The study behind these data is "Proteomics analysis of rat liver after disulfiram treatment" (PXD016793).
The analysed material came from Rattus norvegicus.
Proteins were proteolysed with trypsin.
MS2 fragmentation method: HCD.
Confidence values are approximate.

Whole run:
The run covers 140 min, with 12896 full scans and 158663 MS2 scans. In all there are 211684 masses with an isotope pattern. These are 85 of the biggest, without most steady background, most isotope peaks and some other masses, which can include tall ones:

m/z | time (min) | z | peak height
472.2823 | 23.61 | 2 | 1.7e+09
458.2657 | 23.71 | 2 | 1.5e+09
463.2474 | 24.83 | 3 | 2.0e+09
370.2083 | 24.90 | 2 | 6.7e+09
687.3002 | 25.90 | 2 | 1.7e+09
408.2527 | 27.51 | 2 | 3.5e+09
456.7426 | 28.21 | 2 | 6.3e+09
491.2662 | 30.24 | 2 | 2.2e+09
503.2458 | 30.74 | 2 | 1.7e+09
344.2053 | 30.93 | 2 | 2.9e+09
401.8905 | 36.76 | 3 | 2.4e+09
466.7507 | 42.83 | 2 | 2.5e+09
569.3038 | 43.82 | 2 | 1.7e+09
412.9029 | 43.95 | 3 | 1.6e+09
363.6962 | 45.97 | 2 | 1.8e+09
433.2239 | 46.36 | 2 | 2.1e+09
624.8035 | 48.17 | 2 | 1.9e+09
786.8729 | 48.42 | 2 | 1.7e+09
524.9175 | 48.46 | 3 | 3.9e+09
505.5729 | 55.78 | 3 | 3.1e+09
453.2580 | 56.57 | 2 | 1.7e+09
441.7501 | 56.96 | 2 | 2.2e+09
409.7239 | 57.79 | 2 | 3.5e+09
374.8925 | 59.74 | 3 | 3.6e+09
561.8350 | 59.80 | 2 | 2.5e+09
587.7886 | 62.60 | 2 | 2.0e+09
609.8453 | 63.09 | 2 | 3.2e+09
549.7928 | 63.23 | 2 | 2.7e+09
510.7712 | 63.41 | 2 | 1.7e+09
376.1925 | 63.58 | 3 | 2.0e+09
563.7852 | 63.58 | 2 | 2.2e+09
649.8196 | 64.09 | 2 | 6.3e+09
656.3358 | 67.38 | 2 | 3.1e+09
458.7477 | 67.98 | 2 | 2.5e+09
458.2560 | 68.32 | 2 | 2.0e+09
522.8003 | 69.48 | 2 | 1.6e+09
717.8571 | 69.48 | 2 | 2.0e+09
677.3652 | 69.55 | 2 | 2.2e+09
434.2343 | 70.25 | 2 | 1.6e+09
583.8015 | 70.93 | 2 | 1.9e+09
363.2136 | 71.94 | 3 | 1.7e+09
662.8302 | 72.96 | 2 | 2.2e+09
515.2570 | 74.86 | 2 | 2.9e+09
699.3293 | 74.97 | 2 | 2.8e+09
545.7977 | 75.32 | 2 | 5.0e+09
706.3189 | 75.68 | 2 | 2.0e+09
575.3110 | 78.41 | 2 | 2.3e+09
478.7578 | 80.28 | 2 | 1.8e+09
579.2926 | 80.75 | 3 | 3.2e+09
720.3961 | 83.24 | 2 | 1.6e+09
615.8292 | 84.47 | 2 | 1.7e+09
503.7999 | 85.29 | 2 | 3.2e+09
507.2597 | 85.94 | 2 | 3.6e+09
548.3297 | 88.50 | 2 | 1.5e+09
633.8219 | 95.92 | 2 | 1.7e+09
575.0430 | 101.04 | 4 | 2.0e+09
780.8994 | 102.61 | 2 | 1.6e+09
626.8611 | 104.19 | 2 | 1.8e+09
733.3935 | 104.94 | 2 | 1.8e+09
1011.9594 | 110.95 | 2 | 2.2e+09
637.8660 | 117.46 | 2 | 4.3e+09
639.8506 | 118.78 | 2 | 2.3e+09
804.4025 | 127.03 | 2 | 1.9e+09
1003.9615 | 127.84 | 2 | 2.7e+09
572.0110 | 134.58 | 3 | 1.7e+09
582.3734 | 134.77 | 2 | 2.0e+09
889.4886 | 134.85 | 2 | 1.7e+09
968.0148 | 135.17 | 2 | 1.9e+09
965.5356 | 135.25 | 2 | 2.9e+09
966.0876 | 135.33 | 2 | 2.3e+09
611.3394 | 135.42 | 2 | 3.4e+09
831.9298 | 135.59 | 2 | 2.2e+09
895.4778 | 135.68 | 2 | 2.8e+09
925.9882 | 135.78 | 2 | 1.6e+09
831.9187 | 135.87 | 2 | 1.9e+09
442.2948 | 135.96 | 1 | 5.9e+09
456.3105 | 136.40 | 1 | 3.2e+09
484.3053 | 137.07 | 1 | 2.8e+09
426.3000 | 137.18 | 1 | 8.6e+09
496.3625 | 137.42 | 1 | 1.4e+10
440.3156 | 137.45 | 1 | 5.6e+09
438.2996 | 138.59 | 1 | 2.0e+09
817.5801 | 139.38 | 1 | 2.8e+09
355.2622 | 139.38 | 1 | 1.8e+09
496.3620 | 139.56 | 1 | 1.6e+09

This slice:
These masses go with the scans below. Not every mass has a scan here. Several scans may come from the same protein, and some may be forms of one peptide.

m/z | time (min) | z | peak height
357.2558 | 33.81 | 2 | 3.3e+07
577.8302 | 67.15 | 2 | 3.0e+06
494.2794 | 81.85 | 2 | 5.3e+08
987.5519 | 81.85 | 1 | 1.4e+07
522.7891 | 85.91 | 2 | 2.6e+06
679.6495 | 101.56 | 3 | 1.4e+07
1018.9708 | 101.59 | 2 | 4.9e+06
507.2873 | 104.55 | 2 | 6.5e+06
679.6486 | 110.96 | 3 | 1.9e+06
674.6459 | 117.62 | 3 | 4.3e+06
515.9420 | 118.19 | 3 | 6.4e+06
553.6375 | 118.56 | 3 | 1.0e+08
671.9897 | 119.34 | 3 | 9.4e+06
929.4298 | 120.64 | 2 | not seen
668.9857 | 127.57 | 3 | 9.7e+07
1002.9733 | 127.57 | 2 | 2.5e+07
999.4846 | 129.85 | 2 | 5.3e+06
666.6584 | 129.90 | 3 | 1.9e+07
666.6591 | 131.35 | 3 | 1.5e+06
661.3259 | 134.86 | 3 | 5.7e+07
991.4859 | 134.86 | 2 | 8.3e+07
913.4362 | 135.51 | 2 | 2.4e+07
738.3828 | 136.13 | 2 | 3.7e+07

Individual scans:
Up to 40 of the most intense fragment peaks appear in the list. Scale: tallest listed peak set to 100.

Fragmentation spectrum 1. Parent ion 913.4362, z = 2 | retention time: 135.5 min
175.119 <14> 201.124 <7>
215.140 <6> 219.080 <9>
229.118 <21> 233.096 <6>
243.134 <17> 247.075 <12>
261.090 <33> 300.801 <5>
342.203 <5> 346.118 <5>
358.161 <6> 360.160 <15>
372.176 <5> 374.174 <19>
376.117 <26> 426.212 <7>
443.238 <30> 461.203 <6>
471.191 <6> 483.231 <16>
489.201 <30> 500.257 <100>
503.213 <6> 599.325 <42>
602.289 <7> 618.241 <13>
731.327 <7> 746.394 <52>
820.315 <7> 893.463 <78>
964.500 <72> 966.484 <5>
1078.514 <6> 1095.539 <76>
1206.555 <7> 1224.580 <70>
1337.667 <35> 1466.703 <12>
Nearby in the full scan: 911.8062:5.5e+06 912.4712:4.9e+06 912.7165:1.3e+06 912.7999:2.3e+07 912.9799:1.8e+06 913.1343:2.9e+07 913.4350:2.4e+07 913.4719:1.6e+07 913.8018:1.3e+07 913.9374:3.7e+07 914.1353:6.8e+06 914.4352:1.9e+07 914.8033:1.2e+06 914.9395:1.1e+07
Fragment assignments: 500.257 -> y5, 893.463 -> y8, 1095.539 -> y10, 964.500 -> y9, 1224.580 -> y11, 746.394 -> y7, 599.325 -> y6, 1337.667 -> y12, 261.090 -> internal-ME, 489.201 -> b4, 443.238 -> y4, 376.117 -> internal-DME, 229.118 -> b2, 374.174 -> internal-MEL, 243.134 -> internal-EL, 483.231 -> y5-NH3, 360.160 -> b3, 175.119 -> y1, 1466.703 -> y13, 247.075 -> internal-DM, 219.080 -> internal-DM-CO, 731.327 -> b6, 602.289 -> b5, 426.212 -> y4-NH3, 201.124 -> a2, 503.213 -> internal-MELE, 471.191 -> b4-H2O, 461.203 -> a4, 1078.514 -> y10-NH3, 215.140 -> internal-EL-CO, 233.096 -> internal-ME-CO, 372.176 -> internal-ELE
Sequence: LDMELEMAFFVGPGNR (99%)
Protein: Fumarylacetoacetase (Fah, P25093)

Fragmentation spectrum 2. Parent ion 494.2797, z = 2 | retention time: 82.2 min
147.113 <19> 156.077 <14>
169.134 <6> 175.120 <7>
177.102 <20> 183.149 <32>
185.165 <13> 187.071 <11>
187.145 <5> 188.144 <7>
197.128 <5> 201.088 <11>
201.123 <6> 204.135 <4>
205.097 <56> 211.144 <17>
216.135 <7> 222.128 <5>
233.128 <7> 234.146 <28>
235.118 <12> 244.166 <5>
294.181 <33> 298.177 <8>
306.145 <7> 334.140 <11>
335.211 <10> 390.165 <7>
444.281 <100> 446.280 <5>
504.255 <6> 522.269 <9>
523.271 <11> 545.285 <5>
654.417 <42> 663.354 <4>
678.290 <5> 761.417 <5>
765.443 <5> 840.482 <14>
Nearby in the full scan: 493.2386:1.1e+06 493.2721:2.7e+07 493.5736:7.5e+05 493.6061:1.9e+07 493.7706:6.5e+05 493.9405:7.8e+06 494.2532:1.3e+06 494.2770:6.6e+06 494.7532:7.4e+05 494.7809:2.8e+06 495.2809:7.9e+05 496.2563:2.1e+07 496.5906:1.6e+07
Fragment assignments: 444.281 -> y4, 205.097 -> b2, 654.417 -> y6, 183.149 -> internal-PI-CO, 234.146 -> y2, 177.102 -> a2, 147.113 -> y1, 211.144 -> internal-PI, 840.482 -> y8, 334.140 -> b3, 187.071 -> internal-GE, 298.177 -> internal-PIS, 216.135 -> y2-H2O, 306.145 -> a3, 201.123 -> internal-IS, 765.443 -> y7-H2O
Sequence: FGEPIPISK (99%)
Protein: Fumarylacetoacetase (Fah, P25093)

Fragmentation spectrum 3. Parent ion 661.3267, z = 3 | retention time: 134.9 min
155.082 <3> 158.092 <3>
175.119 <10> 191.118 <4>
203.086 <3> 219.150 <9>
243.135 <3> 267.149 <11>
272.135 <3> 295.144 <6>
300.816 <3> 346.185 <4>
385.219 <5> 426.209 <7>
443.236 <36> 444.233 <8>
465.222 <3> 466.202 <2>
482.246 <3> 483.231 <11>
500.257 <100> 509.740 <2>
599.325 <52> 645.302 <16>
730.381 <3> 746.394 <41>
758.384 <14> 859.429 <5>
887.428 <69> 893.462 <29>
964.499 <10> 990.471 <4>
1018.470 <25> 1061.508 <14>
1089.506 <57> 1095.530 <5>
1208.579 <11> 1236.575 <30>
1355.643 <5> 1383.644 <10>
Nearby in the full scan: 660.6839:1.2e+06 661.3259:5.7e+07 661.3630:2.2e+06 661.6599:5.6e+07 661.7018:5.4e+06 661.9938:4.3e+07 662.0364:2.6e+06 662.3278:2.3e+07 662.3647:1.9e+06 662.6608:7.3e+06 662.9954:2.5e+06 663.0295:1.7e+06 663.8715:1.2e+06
Relative to scan 1, the neutral mass is about 156.10 Da heavier. Recurring here: that scan's y1, y4, y5, y6, y7, y8, y9 and y10. Shifted by that mass: scan 1's b2 to 385.219 (b3 here), b4 to 645.302 (b5 here), b5 to 758.384 (b6 here), b6 to 887.428 (b7 here).
Fragment assignments: 500.257 -> y5, 887.428 -> b7, 1089.506 -> b9, 599.325 -> y6, 746.394 -> y7, 443.236 -> y4, 1236.575 -> b10, 893.462 -> y8, 1018.470 -> b8, 645.302 -> b5, 758.384 -> b6, 1061.508 -> a9, 1208.579 -> a10, 267.149 -> internal-FF-CO, 483.231 -> y5-NH3, 964.499 -> y9, 175.119 -> y1, 1383.644 -> b11, 426.209 -> y4-NH3, 295.144 -> internal-FF, 859.429 -> a7, 1355.643 -> a11, 385.219 -> b3, 1095.530 -> y10, 990.471 -> a8, 346.185 -> y3, 243.135 -> internal-EL, 272.135 -> y2-NH3, 155.082 -> internal-GP, 203.086 -> internal-MA, 158.092 -> y1-NH3, 509.740 -> b8++
Sequence: RLDMELEMAFFVGPGNR (99%)
Protein: Fumarylacetoacetase (Fah, P25093)

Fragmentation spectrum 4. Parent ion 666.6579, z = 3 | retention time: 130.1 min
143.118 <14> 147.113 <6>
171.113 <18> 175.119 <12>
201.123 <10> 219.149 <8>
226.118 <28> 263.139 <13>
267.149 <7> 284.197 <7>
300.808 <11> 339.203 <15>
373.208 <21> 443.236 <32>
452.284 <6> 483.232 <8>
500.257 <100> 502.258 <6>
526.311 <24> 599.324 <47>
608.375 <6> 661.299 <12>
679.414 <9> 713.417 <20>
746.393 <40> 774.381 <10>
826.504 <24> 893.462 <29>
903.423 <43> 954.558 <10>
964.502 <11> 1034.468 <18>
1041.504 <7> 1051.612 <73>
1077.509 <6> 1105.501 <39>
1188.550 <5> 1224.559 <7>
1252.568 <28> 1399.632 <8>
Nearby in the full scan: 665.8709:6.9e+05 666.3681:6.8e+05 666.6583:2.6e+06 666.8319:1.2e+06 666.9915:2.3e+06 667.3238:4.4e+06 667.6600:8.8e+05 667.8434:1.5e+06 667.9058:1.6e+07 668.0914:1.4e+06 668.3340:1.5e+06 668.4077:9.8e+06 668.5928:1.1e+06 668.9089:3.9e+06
Against scan 3, the neutral mass is about 15.99 Da heavier. The peaks in common include scan 3's y1, y4, y5, y6, y7, y8 and y9. Moved by the same mass: scan 3's b5 to 661.299, b6 to 774.381, b7 to 903.423, b8 to 1034.468, b9 to 1105.501.
Fragment assignments: 500.257 -> y5, 599.324 -> y6, 903.423 -> b7, 746.393 -> y7, 1105.501 -> b9, 443.236 -> y4, 893.462 -> y8, 1252.568 -> b10, 1034.468 -> b8, 661.299 -> b5, 175.119 -> y1, 964.502 -> y9, 774.381 -> b6, 1399.632 -> b11, 483.232 -> y5-NH3, 1041.504 -> b9-CH4SO, 1077.509 -> a9
Sequence: RLDM[Oxidation]ELEMAFFVGPGNR (99%)
Protein: Fumarylacetoacetase (Fah, P25093)

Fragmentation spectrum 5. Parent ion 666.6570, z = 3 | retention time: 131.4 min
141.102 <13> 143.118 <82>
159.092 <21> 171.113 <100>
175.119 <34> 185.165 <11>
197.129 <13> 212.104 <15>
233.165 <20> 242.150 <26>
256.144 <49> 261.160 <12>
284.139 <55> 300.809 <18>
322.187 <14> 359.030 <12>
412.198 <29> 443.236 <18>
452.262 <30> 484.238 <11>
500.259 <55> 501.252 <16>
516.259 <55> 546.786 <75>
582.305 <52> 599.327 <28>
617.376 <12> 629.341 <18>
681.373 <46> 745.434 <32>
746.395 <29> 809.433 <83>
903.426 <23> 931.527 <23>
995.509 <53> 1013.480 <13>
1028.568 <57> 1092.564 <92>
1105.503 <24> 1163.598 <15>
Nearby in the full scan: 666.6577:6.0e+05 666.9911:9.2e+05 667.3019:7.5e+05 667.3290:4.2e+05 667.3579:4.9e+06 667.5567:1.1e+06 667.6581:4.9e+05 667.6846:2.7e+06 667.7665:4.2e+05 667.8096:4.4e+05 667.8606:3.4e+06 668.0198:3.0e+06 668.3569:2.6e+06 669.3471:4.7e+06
Same precursor as scan 4. Shared peaks include scan 4's b7, b9, y1, y4, y5, y6 and y7.
Fragment assignments: 500.259 -> y5, 582.305 -> y6-NH3, 175.119 -> y1, 746.395 -> y7, 599.327 -> y6, 1105.503 -> b9, 903.426 -> b7, 443.236 -> y4
Sequence: RLDM[Oxidation]ELEMAFFVGPGNR (60%); alternatively RLDMELEM[Oxidation]AFFVGPGNR (25%)
Protein: Fumarylacetoacetase (Fah, P25093)

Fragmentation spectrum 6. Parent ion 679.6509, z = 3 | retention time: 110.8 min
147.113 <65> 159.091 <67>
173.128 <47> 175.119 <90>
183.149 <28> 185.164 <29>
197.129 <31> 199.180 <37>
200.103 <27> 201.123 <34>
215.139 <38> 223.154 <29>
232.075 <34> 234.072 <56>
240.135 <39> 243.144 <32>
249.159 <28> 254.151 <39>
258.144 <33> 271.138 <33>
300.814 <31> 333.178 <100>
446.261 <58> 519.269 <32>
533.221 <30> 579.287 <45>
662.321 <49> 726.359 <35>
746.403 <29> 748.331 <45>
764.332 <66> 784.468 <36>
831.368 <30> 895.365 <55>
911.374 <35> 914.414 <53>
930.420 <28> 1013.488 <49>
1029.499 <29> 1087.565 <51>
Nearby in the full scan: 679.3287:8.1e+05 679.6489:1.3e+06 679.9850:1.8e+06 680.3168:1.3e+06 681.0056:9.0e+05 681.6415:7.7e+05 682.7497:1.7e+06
Fragment assignments: 175.119 -> y1, 159.091 -> immonium W, 895.365 -> y7, 579.287 -> b5, 748.331 -> y6, 726.359 -> b6, 519.269 -> y4, 1029.499 -> b9, 930.420 -> b8, 200.103 -> b2
Sequence: AQEHIFGM[Oxidation]VLM[Oxidation]NDWSAR (99%)
Protein: Fumarylacetoacetase (Fah, P25093)

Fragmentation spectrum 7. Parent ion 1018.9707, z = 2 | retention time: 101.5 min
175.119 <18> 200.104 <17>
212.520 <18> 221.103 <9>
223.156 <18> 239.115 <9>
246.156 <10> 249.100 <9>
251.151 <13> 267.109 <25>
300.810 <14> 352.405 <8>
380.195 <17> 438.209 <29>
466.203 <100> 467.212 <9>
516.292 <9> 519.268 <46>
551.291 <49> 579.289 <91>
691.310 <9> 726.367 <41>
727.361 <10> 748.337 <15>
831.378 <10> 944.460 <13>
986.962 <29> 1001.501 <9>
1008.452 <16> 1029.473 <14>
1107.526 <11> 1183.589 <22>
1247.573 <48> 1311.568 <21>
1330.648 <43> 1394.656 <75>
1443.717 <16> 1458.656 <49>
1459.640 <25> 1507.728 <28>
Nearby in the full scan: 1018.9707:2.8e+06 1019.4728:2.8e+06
Same neutral mass as scan 6, in a different charge state, but 9 min earlier. The peaks in common include that scan's b2, b5, b6, y1, y4 and y6.
Fragment assignments: 466.203 -> b4, 579.289 -> b5, 1394.656 -> y12-CH4SO, 551.291 -> a5, 1458.656 -> y12, 519.268 -> y4, 726.367 -> b6, 438.209 -> a4, 1507.728 -> y13-CH4SO, 267.109 -> internal-EH, 1311.568 -> y11, 175.119 -> y1, 223.156 -> internal-HI-CO, 380.195 -> internal-EHI, 200.104 -> b2, 1008.452 -> y8, 748.337 -> y6, 1029.473 -> b9, 944.460 -> y8-CH4SO, 251.151 -> internal-HI, 1107.526 -> y9, 831.378 -> y7-CH4SO, 246.156 -> y2, 239.115 -> internal-EH-CO, 249.100 -> internal-EH-H2O
Sequence: AQEHIFGM[Oxidation]VLM[Oxidation]NDWSAR (99%)
Protein: Fumarylacetoacetase (Fah, P25093)

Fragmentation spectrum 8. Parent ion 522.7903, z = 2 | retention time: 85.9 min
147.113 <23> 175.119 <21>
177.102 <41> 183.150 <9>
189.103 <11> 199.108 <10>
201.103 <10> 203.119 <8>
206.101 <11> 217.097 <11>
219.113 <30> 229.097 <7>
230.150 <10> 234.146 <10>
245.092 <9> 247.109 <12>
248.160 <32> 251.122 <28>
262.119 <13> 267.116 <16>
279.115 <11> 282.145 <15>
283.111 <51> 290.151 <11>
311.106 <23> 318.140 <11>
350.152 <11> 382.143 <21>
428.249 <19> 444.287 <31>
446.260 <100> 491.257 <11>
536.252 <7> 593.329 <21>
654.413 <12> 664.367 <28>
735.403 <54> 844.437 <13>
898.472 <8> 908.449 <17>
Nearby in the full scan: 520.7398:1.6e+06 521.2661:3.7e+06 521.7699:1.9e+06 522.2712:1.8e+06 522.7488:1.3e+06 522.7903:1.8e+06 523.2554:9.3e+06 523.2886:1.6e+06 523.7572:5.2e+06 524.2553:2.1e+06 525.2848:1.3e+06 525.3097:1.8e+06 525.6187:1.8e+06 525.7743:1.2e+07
Compared with scan 2, this peptide measures about 57.02 Da heavier. Shared peaks include that scan's y1, y2, y4 and y6. Shifted by that mass: that scan's b2 to 262.119.
Fragment assignments: 177.102 -> a1, 444.287 -> y4, 147.113 -> y1, 262.119 -> b2, 654.413 -> y6, 234.146 -> y2, 898.472 -> b8
Sequence: [Carbamidomethyl]-FGEPIPISK (60%)
Protein: Fumarylacetoacetase (Fah, P25093), if the peptide is right

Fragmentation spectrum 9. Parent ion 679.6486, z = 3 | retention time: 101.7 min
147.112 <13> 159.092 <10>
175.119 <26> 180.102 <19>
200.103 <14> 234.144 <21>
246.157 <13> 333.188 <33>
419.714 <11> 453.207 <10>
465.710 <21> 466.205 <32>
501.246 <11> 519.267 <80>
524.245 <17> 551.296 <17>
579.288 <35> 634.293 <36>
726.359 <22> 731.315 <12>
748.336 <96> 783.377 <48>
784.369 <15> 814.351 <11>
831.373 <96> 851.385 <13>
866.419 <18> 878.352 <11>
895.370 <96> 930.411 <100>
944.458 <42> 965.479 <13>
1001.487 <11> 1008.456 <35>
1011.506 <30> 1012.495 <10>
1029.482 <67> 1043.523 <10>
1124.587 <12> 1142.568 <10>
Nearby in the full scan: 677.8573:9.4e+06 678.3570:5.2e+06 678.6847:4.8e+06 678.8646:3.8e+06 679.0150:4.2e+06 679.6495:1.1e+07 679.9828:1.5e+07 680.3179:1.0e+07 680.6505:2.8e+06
Same neutral mass as scan 7, in a different charge state and at about the same time. The peaks in common include that scan's b5, b6, b9, y1, y2, y4, y6 and y8.
Fragment assignments: 930.411 -> b8, 895.370 -> y7, 831.373 -> y7-CH4SO, 748.336 -> y6, 519.267 -> y4, 1029.482 -> b9, 783.377 -> b7, 944.458 -> y8-CH4SO, 634.293 -> y5, 579.288 -> b5, 1008.456 -> y8, 333.188 -> y3, 466.205 -> b4, 175.119 -> y1, 726.359 -> b6, 465.710 -> b8++, 866.419 -> b8-CH4SO, 551.296 -> a5, 200.103 -> b2, 965.479 -> b9-CH4SO, 246.157 -> y2, 731.315 -> y6-NH3, 1001.487 -> a9, 878.352 -> y7-NH3, 159.092 -> immonium W, 1043.523 -> y9-CH4SO, 1142.568 -> b10
Sequence: AQEHIFGM[Oxidation]VLM[Oxidation]NDWSAR (99%)
Protein: Fumarylacetoacetase (Fah, P25093)

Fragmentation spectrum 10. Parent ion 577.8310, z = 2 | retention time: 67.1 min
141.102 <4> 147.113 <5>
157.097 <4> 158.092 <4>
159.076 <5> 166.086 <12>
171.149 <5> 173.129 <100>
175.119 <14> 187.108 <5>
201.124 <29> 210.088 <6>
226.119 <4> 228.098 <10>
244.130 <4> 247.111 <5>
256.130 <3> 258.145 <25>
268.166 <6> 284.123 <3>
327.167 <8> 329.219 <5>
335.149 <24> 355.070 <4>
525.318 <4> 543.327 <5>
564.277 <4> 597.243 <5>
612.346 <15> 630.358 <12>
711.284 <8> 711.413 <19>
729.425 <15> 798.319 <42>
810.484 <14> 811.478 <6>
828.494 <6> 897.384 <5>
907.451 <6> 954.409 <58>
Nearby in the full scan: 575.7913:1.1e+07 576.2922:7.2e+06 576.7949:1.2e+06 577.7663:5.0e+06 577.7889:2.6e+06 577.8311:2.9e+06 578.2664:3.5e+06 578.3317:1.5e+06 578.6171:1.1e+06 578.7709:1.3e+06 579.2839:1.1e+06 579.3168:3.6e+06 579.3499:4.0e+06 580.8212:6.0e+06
Fragment assignments: 711.413 -> y7-H2O, 729.425 -> y7, 810.484 -> y8-H2O, 175.119 -> y1, 630.358 -> y6, 228.098 -> b3, 327.167 -> b4, 828.494 -> y8, 210.088 -> b3-H2O, 268.166 -> internal-S[Dehydrated]VV, 159.076 -> b2, 543.327 -> y5, 226.119 -> internal-VSG-H2O, 525.318 -> y5-H2O, 158.092 -> y1-NH3, 244.130 -> internal-VSG, 256.130 -> internal-SS[Dehydrated]V
Sequence: ASS[Dehydrated]VVVSGTPIR (65%); alternatively AS[Dehydrated]SVVVSGTPIR (15%)
Protein: Fumarylacetoacetase (Fah, P25093), if the peptide is right

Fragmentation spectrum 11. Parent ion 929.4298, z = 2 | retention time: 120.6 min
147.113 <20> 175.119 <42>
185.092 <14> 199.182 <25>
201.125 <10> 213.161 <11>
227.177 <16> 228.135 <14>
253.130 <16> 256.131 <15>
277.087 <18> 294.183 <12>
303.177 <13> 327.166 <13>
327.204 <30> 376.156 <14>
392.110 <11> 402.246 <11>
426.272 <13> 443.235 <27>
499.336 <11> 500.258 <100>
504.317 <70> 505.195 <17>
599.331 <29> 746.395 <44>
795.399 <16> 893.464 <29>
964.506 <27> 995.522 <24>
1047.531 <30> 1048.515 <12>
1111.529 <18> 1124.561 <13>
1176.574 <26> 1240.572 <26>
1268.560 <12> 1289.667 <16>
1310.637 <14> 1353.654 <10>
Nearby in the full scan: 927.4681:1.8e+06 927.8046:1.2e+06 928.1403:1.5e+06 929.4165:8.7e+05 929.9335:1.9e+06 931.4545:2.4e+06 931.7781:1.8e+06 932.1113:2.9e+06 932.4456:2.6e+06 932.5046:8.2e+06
Compared with scan 1, this peptide measures about 31.99 Da heavier. Shared peaks include scan 1's y1, y4, y5, y6, y7, y8 and y9.
Fragment assignments: 500.258 -> y5, 746.395 -> y7, 175.119 -> y1, 1047.531 -> y10-CH4SO, 599.331 -> y6, 893.464 -> y8, 443.235 -> y4, 964.506 -> y9, 1176.574 -> y11-CH4SO, 1240.572 -> y11, 1111.529 -> y10, 277.087 -> internal-M[Oxidation]E, 505.195 -> b4, 1289.667 -> y12-CH4SO, 376.156 -> b3, 392.110 -> internal-DM[Oxidation]E, 1353.654 -> y12, 201.125 -> a2
Sequence: LDM[Oxidation]ELEM[Oxidation]AFFVGPGNR (99%)
Protein: Fumarylacetoacetase (Fah, P25093)

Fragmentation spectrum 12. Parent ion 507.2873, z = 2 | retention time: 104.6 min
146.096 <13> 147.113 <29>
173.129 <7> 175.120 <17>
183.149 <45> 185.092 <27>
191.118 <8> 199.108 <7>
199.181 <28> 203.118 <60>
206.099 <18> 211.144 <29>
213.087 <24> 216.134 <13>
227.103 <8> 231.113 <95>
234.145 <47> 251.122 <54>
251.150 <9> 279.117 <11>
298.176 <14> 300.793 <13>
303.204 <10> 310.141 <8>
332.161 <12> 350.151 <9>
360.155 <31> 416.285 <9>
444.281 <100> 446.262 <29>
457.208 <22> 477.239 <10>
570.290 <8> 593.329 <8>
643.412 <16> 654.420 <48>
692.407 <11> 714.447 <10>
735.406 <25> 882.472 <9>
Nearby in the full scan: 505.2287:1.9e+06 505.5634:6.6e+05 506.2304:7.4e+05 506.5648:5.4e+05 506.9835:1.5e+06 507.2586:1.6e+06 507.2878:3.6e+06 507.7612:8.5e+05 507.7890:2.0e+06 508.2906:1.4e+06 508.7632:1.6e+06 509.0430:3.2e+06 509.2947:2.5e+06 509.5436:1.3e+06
Compared with scan 2, the neutral mass is about 26.02 Da heavier. Shared peaks include that scan's y1, y2, y4 and y6. Moved by the same mass: that scan's b2 to 231.113, b3 to 360.155.
Fragment assignments: 444.281 -> y4, 231.113 -> b2, 203.118 -> a2, 654.420 -> y6, 234.145 -> y2, 183.149 -> internal-PI-CO, 360.155 -> b3, 211.144 -> internal-PI, 147.113 -> y1, 457.208 -> b4, 298.176 -> internal-PIS, 146.096 -> a1, 216.134 -> y2-H2O, 332.161 -> a3, 570.290 -> b5, 227.103 -> internal-EP, 199.108 -> internal-EP-CO
Sequence: [Delta:H(2)C(2)]-FGEPIPISK (85%)
Protein: Fumarylacetoacetase (Fah, P25093)

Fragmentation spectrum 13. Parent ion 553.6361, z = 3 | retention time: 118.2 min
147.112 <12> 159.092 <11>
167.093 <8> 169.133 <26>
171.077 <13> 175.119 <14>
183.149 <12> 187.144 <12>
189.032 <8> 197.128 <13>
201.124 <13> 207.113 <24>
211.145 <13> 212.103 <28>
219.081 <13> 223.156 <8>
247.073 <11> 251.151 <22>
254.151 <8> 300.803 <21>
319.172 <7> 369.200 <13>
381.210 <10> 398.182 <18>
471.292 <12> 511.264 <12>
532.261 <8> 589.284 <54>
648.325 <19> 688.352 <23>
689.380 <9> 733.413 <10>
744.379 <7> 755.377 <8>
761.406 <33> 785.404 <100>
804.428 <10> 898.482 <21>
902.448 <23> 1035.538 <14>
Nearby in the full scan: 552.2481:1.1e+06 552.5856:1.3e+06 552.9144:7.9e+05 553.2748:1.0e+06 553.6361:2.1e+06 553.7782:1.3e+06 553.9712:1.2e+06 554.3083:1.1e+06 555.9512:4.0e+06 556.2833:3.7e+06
Fragment assignments: 785.404 -> y7, 589.284 -> y5, 761.406 -> b6, 212.103 -> internal-PN, 169.133 -> internal-PV-CO, 688.352 -> y6, 251.151 -> internal-LH, 898.482 -> y8, 648.325 -> internal-PNWLH, 398.182 -> internal-PNW, 175.119 -> y1, 1035.538 -> y9, 197.128 -> internal-PV, 211.145 -> b2, 369.200 -> y3, 183.149 -> a2, 511.264 -> b4, 159.092 -> immonium W, 733.413 -> a6, 381.210 -> b6++, 223.156 -> internal-LH-CO, 532.261 -> y4, 254.151 -> internal-PVG, 744.379 -> b6-NH3
Sequence: LPNWLHLPVGYHGR (99%)
Protein: Fumarylacetoacetase (Fah, P25093)

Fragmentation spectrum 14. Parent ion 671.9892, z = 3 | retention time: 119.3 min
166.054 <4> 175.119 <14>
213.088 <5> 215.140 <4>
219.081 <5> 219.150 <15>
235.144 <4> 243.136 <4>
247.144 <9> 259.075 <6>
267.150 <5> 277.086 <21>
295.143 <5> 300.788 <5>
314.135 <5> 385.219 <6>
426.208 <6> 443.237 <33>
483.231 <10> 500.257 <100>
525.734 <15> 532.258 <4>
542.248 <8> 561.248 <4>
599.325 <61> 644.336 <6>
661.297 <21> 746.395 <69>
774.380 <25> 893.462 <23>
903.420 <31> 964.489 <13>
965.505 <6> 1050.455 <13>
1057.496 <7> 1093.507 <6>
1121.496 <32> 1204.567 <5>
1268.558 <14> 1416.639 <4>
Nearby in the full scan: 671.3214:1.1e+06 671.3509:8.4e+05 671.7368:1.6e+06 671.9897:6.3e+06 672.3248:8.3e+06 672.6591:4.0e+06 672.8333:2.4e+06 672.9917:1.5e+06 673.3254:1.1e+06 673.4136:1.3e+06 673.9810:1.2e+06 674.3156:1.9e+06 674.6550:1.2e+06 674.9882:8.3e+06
Compared with scan 4, the neutral mass is about 15.99 Da heavier. The peaks in common include scan 4's b7, y1, y4, y5, y6, y7, y8 and y9. Shifted by that mass: that scan's b8 to 1050.455, b9 to 1121.496, b10 to 1268.558.
Fragment assignments: 500.257 -> y5, 746.395 -> y7, 599.325 -> y6, 443.237 -> y4, 1121.496 -> b9, 903.420 -> b7, 774.380 -> b6, 893.462 -> y8, 277.086 -> internal-M[Oxidation]E, 661.297 -> b5, 219.150 -> internal-FV-CO, 525.734 -> b8++, 1268.558 -> b10, 175.119 -> y1, 1050.455 -> b8, 964.489 -> y9, 483.231 -> y5-NH3, 247.144 -> internal-FV, 1057.496 -> b9-CH4SO, 259.075 -> internal-M[Oxidation]E-H2O, 426.208 -> y4-NH3, 1093.507 -> a9, 385.219 -> b3, 1204.567 -> b10-CH4SO, 267.150 -> internal-FF-CO, 219.081 -> internal-M[Oxidation]A, 295.143 -> internal-FF, 215.140 -> internal-EL-CO, 561.248 -> b9++, 532.258 -> b4, 243.136 -> internal-EL
Sequence: RLDM[Oxidation]ELEM[Oxidation]AFFVGPGNR (99%)
Protein: Fumarylacetoacetase (Fah, P25093)

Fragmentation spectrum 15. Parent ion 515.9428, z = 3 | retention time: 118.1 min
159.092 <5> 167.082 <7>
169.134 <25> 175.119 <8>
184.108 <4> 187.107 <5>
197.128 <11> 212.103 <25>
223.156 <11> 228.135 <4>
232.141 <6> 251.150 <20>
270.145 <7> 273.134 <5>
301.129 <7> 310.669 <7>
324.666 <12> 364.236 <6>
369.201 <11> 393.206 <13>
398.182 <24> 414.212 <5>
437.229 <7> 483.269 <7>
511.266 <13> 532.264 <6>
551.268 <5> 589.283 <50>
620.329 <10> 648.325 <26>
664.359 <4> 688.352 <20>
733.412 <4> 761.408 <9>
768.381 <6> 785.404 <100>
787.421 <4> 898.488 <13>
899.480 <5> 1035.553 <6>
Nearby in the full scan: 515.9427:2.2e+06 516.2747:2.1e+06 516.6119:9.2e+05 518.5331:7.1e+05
Against scan 13, the neutral mass is about 113.08 Da lighter. Recurring here: that scan's y1, y3, y4, y5, y6, y7, y8 and y9. Shifted by that mass, divided by the ion's charge: scan 13's b4 to 398.182 (b3 here), b6 to 648.325 (b5 here), b6++ to 324.666 (b5++ here).
Fragment assignments: 785.404 -> y7, 589.283 -> y5, 648.325 -> b5, 169.134 -> internal-PV-CO, 212.103 -> b2, 398.182 -> b3, 688.352 -> y6, 251.150 -> internal-LH, 393.206 -> y7++, 898.488 -> y8, 511.266 -> b4, 324.666 -> b5++, 223.156 -> internal-LH-CO, 369.201 -> y3, 197.128 -> internal-PV, 620.329 -> a5, 761.408 -> b6, 175.119 -> y1, 301.129 -> internal-NW, 437.229 -> internal-WLH, 483.269 -> a4, 1035.553 -> y9, 364.236 -> internal-LHL, 232.141 -> y2, 532.264 -> y4, 768.381 -> y7-NH3, 414.212 -> internal-NWL, 551.268 -> internal-NWLH, 273.134 -> internal-NW-CO, 159.092 -> immonium W, 733.412 -> a6, 184.108 -> a2
Sequence: PNWLHLPVGYHGR (99%)
Protein: Fumarylacetoacetase (Fah, P25093)

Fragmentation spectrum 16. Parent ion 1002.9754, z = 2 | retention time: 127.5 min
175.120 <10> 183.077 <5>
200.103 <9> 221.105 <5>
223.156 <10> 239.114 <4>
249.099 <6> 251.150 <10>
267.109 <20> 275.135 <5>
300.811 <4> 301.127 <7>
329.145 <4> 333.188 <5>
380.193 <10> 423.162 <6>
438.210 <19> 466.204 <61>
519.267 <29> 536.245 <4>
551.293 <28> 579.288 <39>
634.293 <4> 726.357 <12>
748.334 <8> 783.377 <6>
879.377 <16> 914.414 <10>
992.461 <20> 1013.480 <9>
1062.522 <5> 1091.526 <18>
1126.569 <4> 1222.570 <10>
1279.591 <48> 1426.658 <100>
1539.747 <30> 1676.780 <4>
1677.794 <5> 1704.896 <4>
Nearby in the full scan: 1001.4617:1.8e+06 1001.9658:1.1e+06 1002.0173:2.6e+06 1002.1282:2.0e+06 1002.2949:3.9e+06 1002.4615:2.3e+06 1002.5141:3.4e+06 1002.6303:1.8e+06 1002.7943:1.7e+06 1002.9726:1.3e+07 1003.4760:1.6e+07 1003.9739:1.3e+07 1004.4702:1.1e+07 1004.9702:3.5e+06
Relative to scan 9, this peptide measures about 31.99 Da lighter. The peaks in common include that scan's b5, b6, b7, y1, y3, y4, y5 and y6.
Fragment assignments: 1426.658 -> y12, 466.204 -> b4, 1279.591 -> y11, 579.288 -> b5, 1539.747 -> y13, 519.267 -> y4, 551.293 -> a5, 992.461 -> y8, 267.109 -> internal-EH, 438.210 -> a4, 1091.526 -> y9, 879.377 -> y7, 726.357 -> b6, 251.150 -> internal-HI, 1222.570 -> y10, 175.120 -> y1, 380.193 -> internal-EHI, 223.156 -> internal-HI-CO, 914.414 -> b8, 200.103 -> b2, 1013.480 -> b9, 748.334 -> y6, 783.377 -> b7, 249.099 -> internal-EH-H2O, 333.188 -> y3, 183.077 -> b2-NH3, 1126.569 -> b10, 239.114 -> internal-EH-CO, 329.145 -> b3, 634.293 -> y5
Sequence: AQEHIFGMVLMNDWSAR (99%)
Protein: Fumarylacetoacetase (Fah, P25093)

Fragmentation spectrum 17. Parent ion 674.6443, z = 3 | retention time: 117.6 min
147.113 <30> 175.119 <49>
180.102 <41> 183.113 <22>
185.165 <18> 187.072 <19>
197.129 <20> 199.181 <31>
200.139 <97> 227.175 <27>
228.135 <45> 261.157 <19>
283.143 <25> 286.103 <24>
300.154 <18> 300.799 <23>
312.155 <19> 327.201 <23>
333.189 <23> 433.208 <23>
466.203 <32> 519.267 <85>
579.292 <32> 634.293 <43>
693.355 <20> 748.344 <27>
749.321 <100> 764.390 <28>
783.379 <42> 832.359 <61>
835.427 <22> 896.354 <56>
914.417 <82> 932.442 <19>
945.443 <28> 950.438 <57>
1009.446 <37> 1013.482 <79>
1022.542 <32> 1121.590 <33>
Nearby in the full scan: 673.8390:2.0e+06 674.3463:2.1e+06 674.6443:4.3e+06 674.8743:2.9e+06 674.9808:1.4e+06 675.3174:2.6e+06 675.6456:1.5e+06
Relative to scan 9, this peptide measures about 15.01 Da lighter. Shared peaks include scan 9's b4, b5, b7, y1, y3, y4 and y5.
Fragment assignments: 749.321 -> y6, 519.267 -> y4, 914.417 -> b8, 1013.482 -> b9, 832.359 -> y7-CH4SO, 896.354 -> y7, 175.119 -> y1, 634.293 -> y5, 783.379 -> b7, 1009.446 -> y8, 579.292 -> b5, 466.203 -> b4, 945.443 -> y8-CH4SO, 333.189 -> y3, 261.157 -> internal-IF
Sequence: AQEHIFGMVLM[Oxidation]N[Deamidated]DWSAR (99%)
Protein: Fumarylacetoacetase (Fah, P25093)

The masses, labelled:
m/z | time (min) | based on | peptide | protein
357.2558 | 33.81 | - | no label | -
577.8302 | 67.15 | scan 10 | ASS[Dehydrated]VVVSGTPIR (uncertain) | Fah, if the peptide is right
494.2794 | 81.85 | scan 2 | FGEPIPISK | Fah
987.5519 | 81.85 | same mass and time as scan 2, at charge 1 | FGEPIPISK | Fah
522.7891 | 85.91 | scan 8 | [Carbamidomethyl]-FGEPIPISK (uncertain) | Fah, if the peptide is right
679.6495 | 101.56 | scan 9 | AQEHIFGM[Oxidation]VLM[Oxidation]NDWSAR | Fah
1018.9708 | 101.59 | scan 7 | AQEHIFGM[Oxidation]VLM[Oxidation]NDWSAR | Fah
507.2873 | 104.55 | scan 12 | [Delta:H(2)C(2)]-FGEPIPISK | Fah
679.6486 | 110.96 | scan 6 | AQEHIFGM[Oxidation]VLM[Oxidation]NDWSAR | Fah
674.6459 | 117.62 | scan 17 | AQEHIFGMVLM[Oxidation]N[Deamidated]DWSAR | Fah
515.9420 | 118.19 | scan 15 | PNWLHLPVGYHGR | Fah
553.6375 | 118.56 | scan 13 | LPNWLHLPVGYHGR | Fah
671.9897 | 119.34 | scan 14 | RLDM[Oxidation]ELEM[Oxidation]AFFVGPGNR | Fah
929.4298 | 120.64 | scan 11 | LDM[Oxidation]ELEM[Oxidation]AFFVGPGNR | Fah
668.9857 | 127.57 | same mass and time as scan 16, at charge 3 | AQEHIFGMVLMNDWSAR | Fah
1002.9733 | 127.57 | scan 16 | AQEHIFGMVLMNDWSAR | Fah
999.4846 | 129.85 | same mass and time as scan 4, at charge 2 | RLDM[Oxidation]ELEMAFFVGPGNR | Fah
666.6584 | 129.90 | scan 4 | RLDM[Oxidation]ELEMAFFVGPGNR | Fah
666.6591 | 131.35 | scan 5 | RLDM[Oxidation]ELEMAFFVGPGNR (site uncertain) | Fah
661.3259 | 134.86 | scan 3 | RLDMELEMAFFVGPGNR | Fah
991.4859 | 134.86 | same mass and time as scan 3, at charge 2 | RLDMELEMAFFVGPGNR | Fah
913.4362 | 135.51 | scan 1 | LDMELEMAFFVGPGNR | Fah
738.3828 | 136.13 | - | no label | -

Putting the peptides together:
- Scans 1, 2, 3, 4, 5, 6, 7, 9, 11, 12, 13, 14, 15, 16 and 17: 6 peptides of Fumarylacetoacetase (Fah, P25093). These scans cover residues 149-162 and 195-237 of its 419 residues. Scans 8 and 10 may belong here too.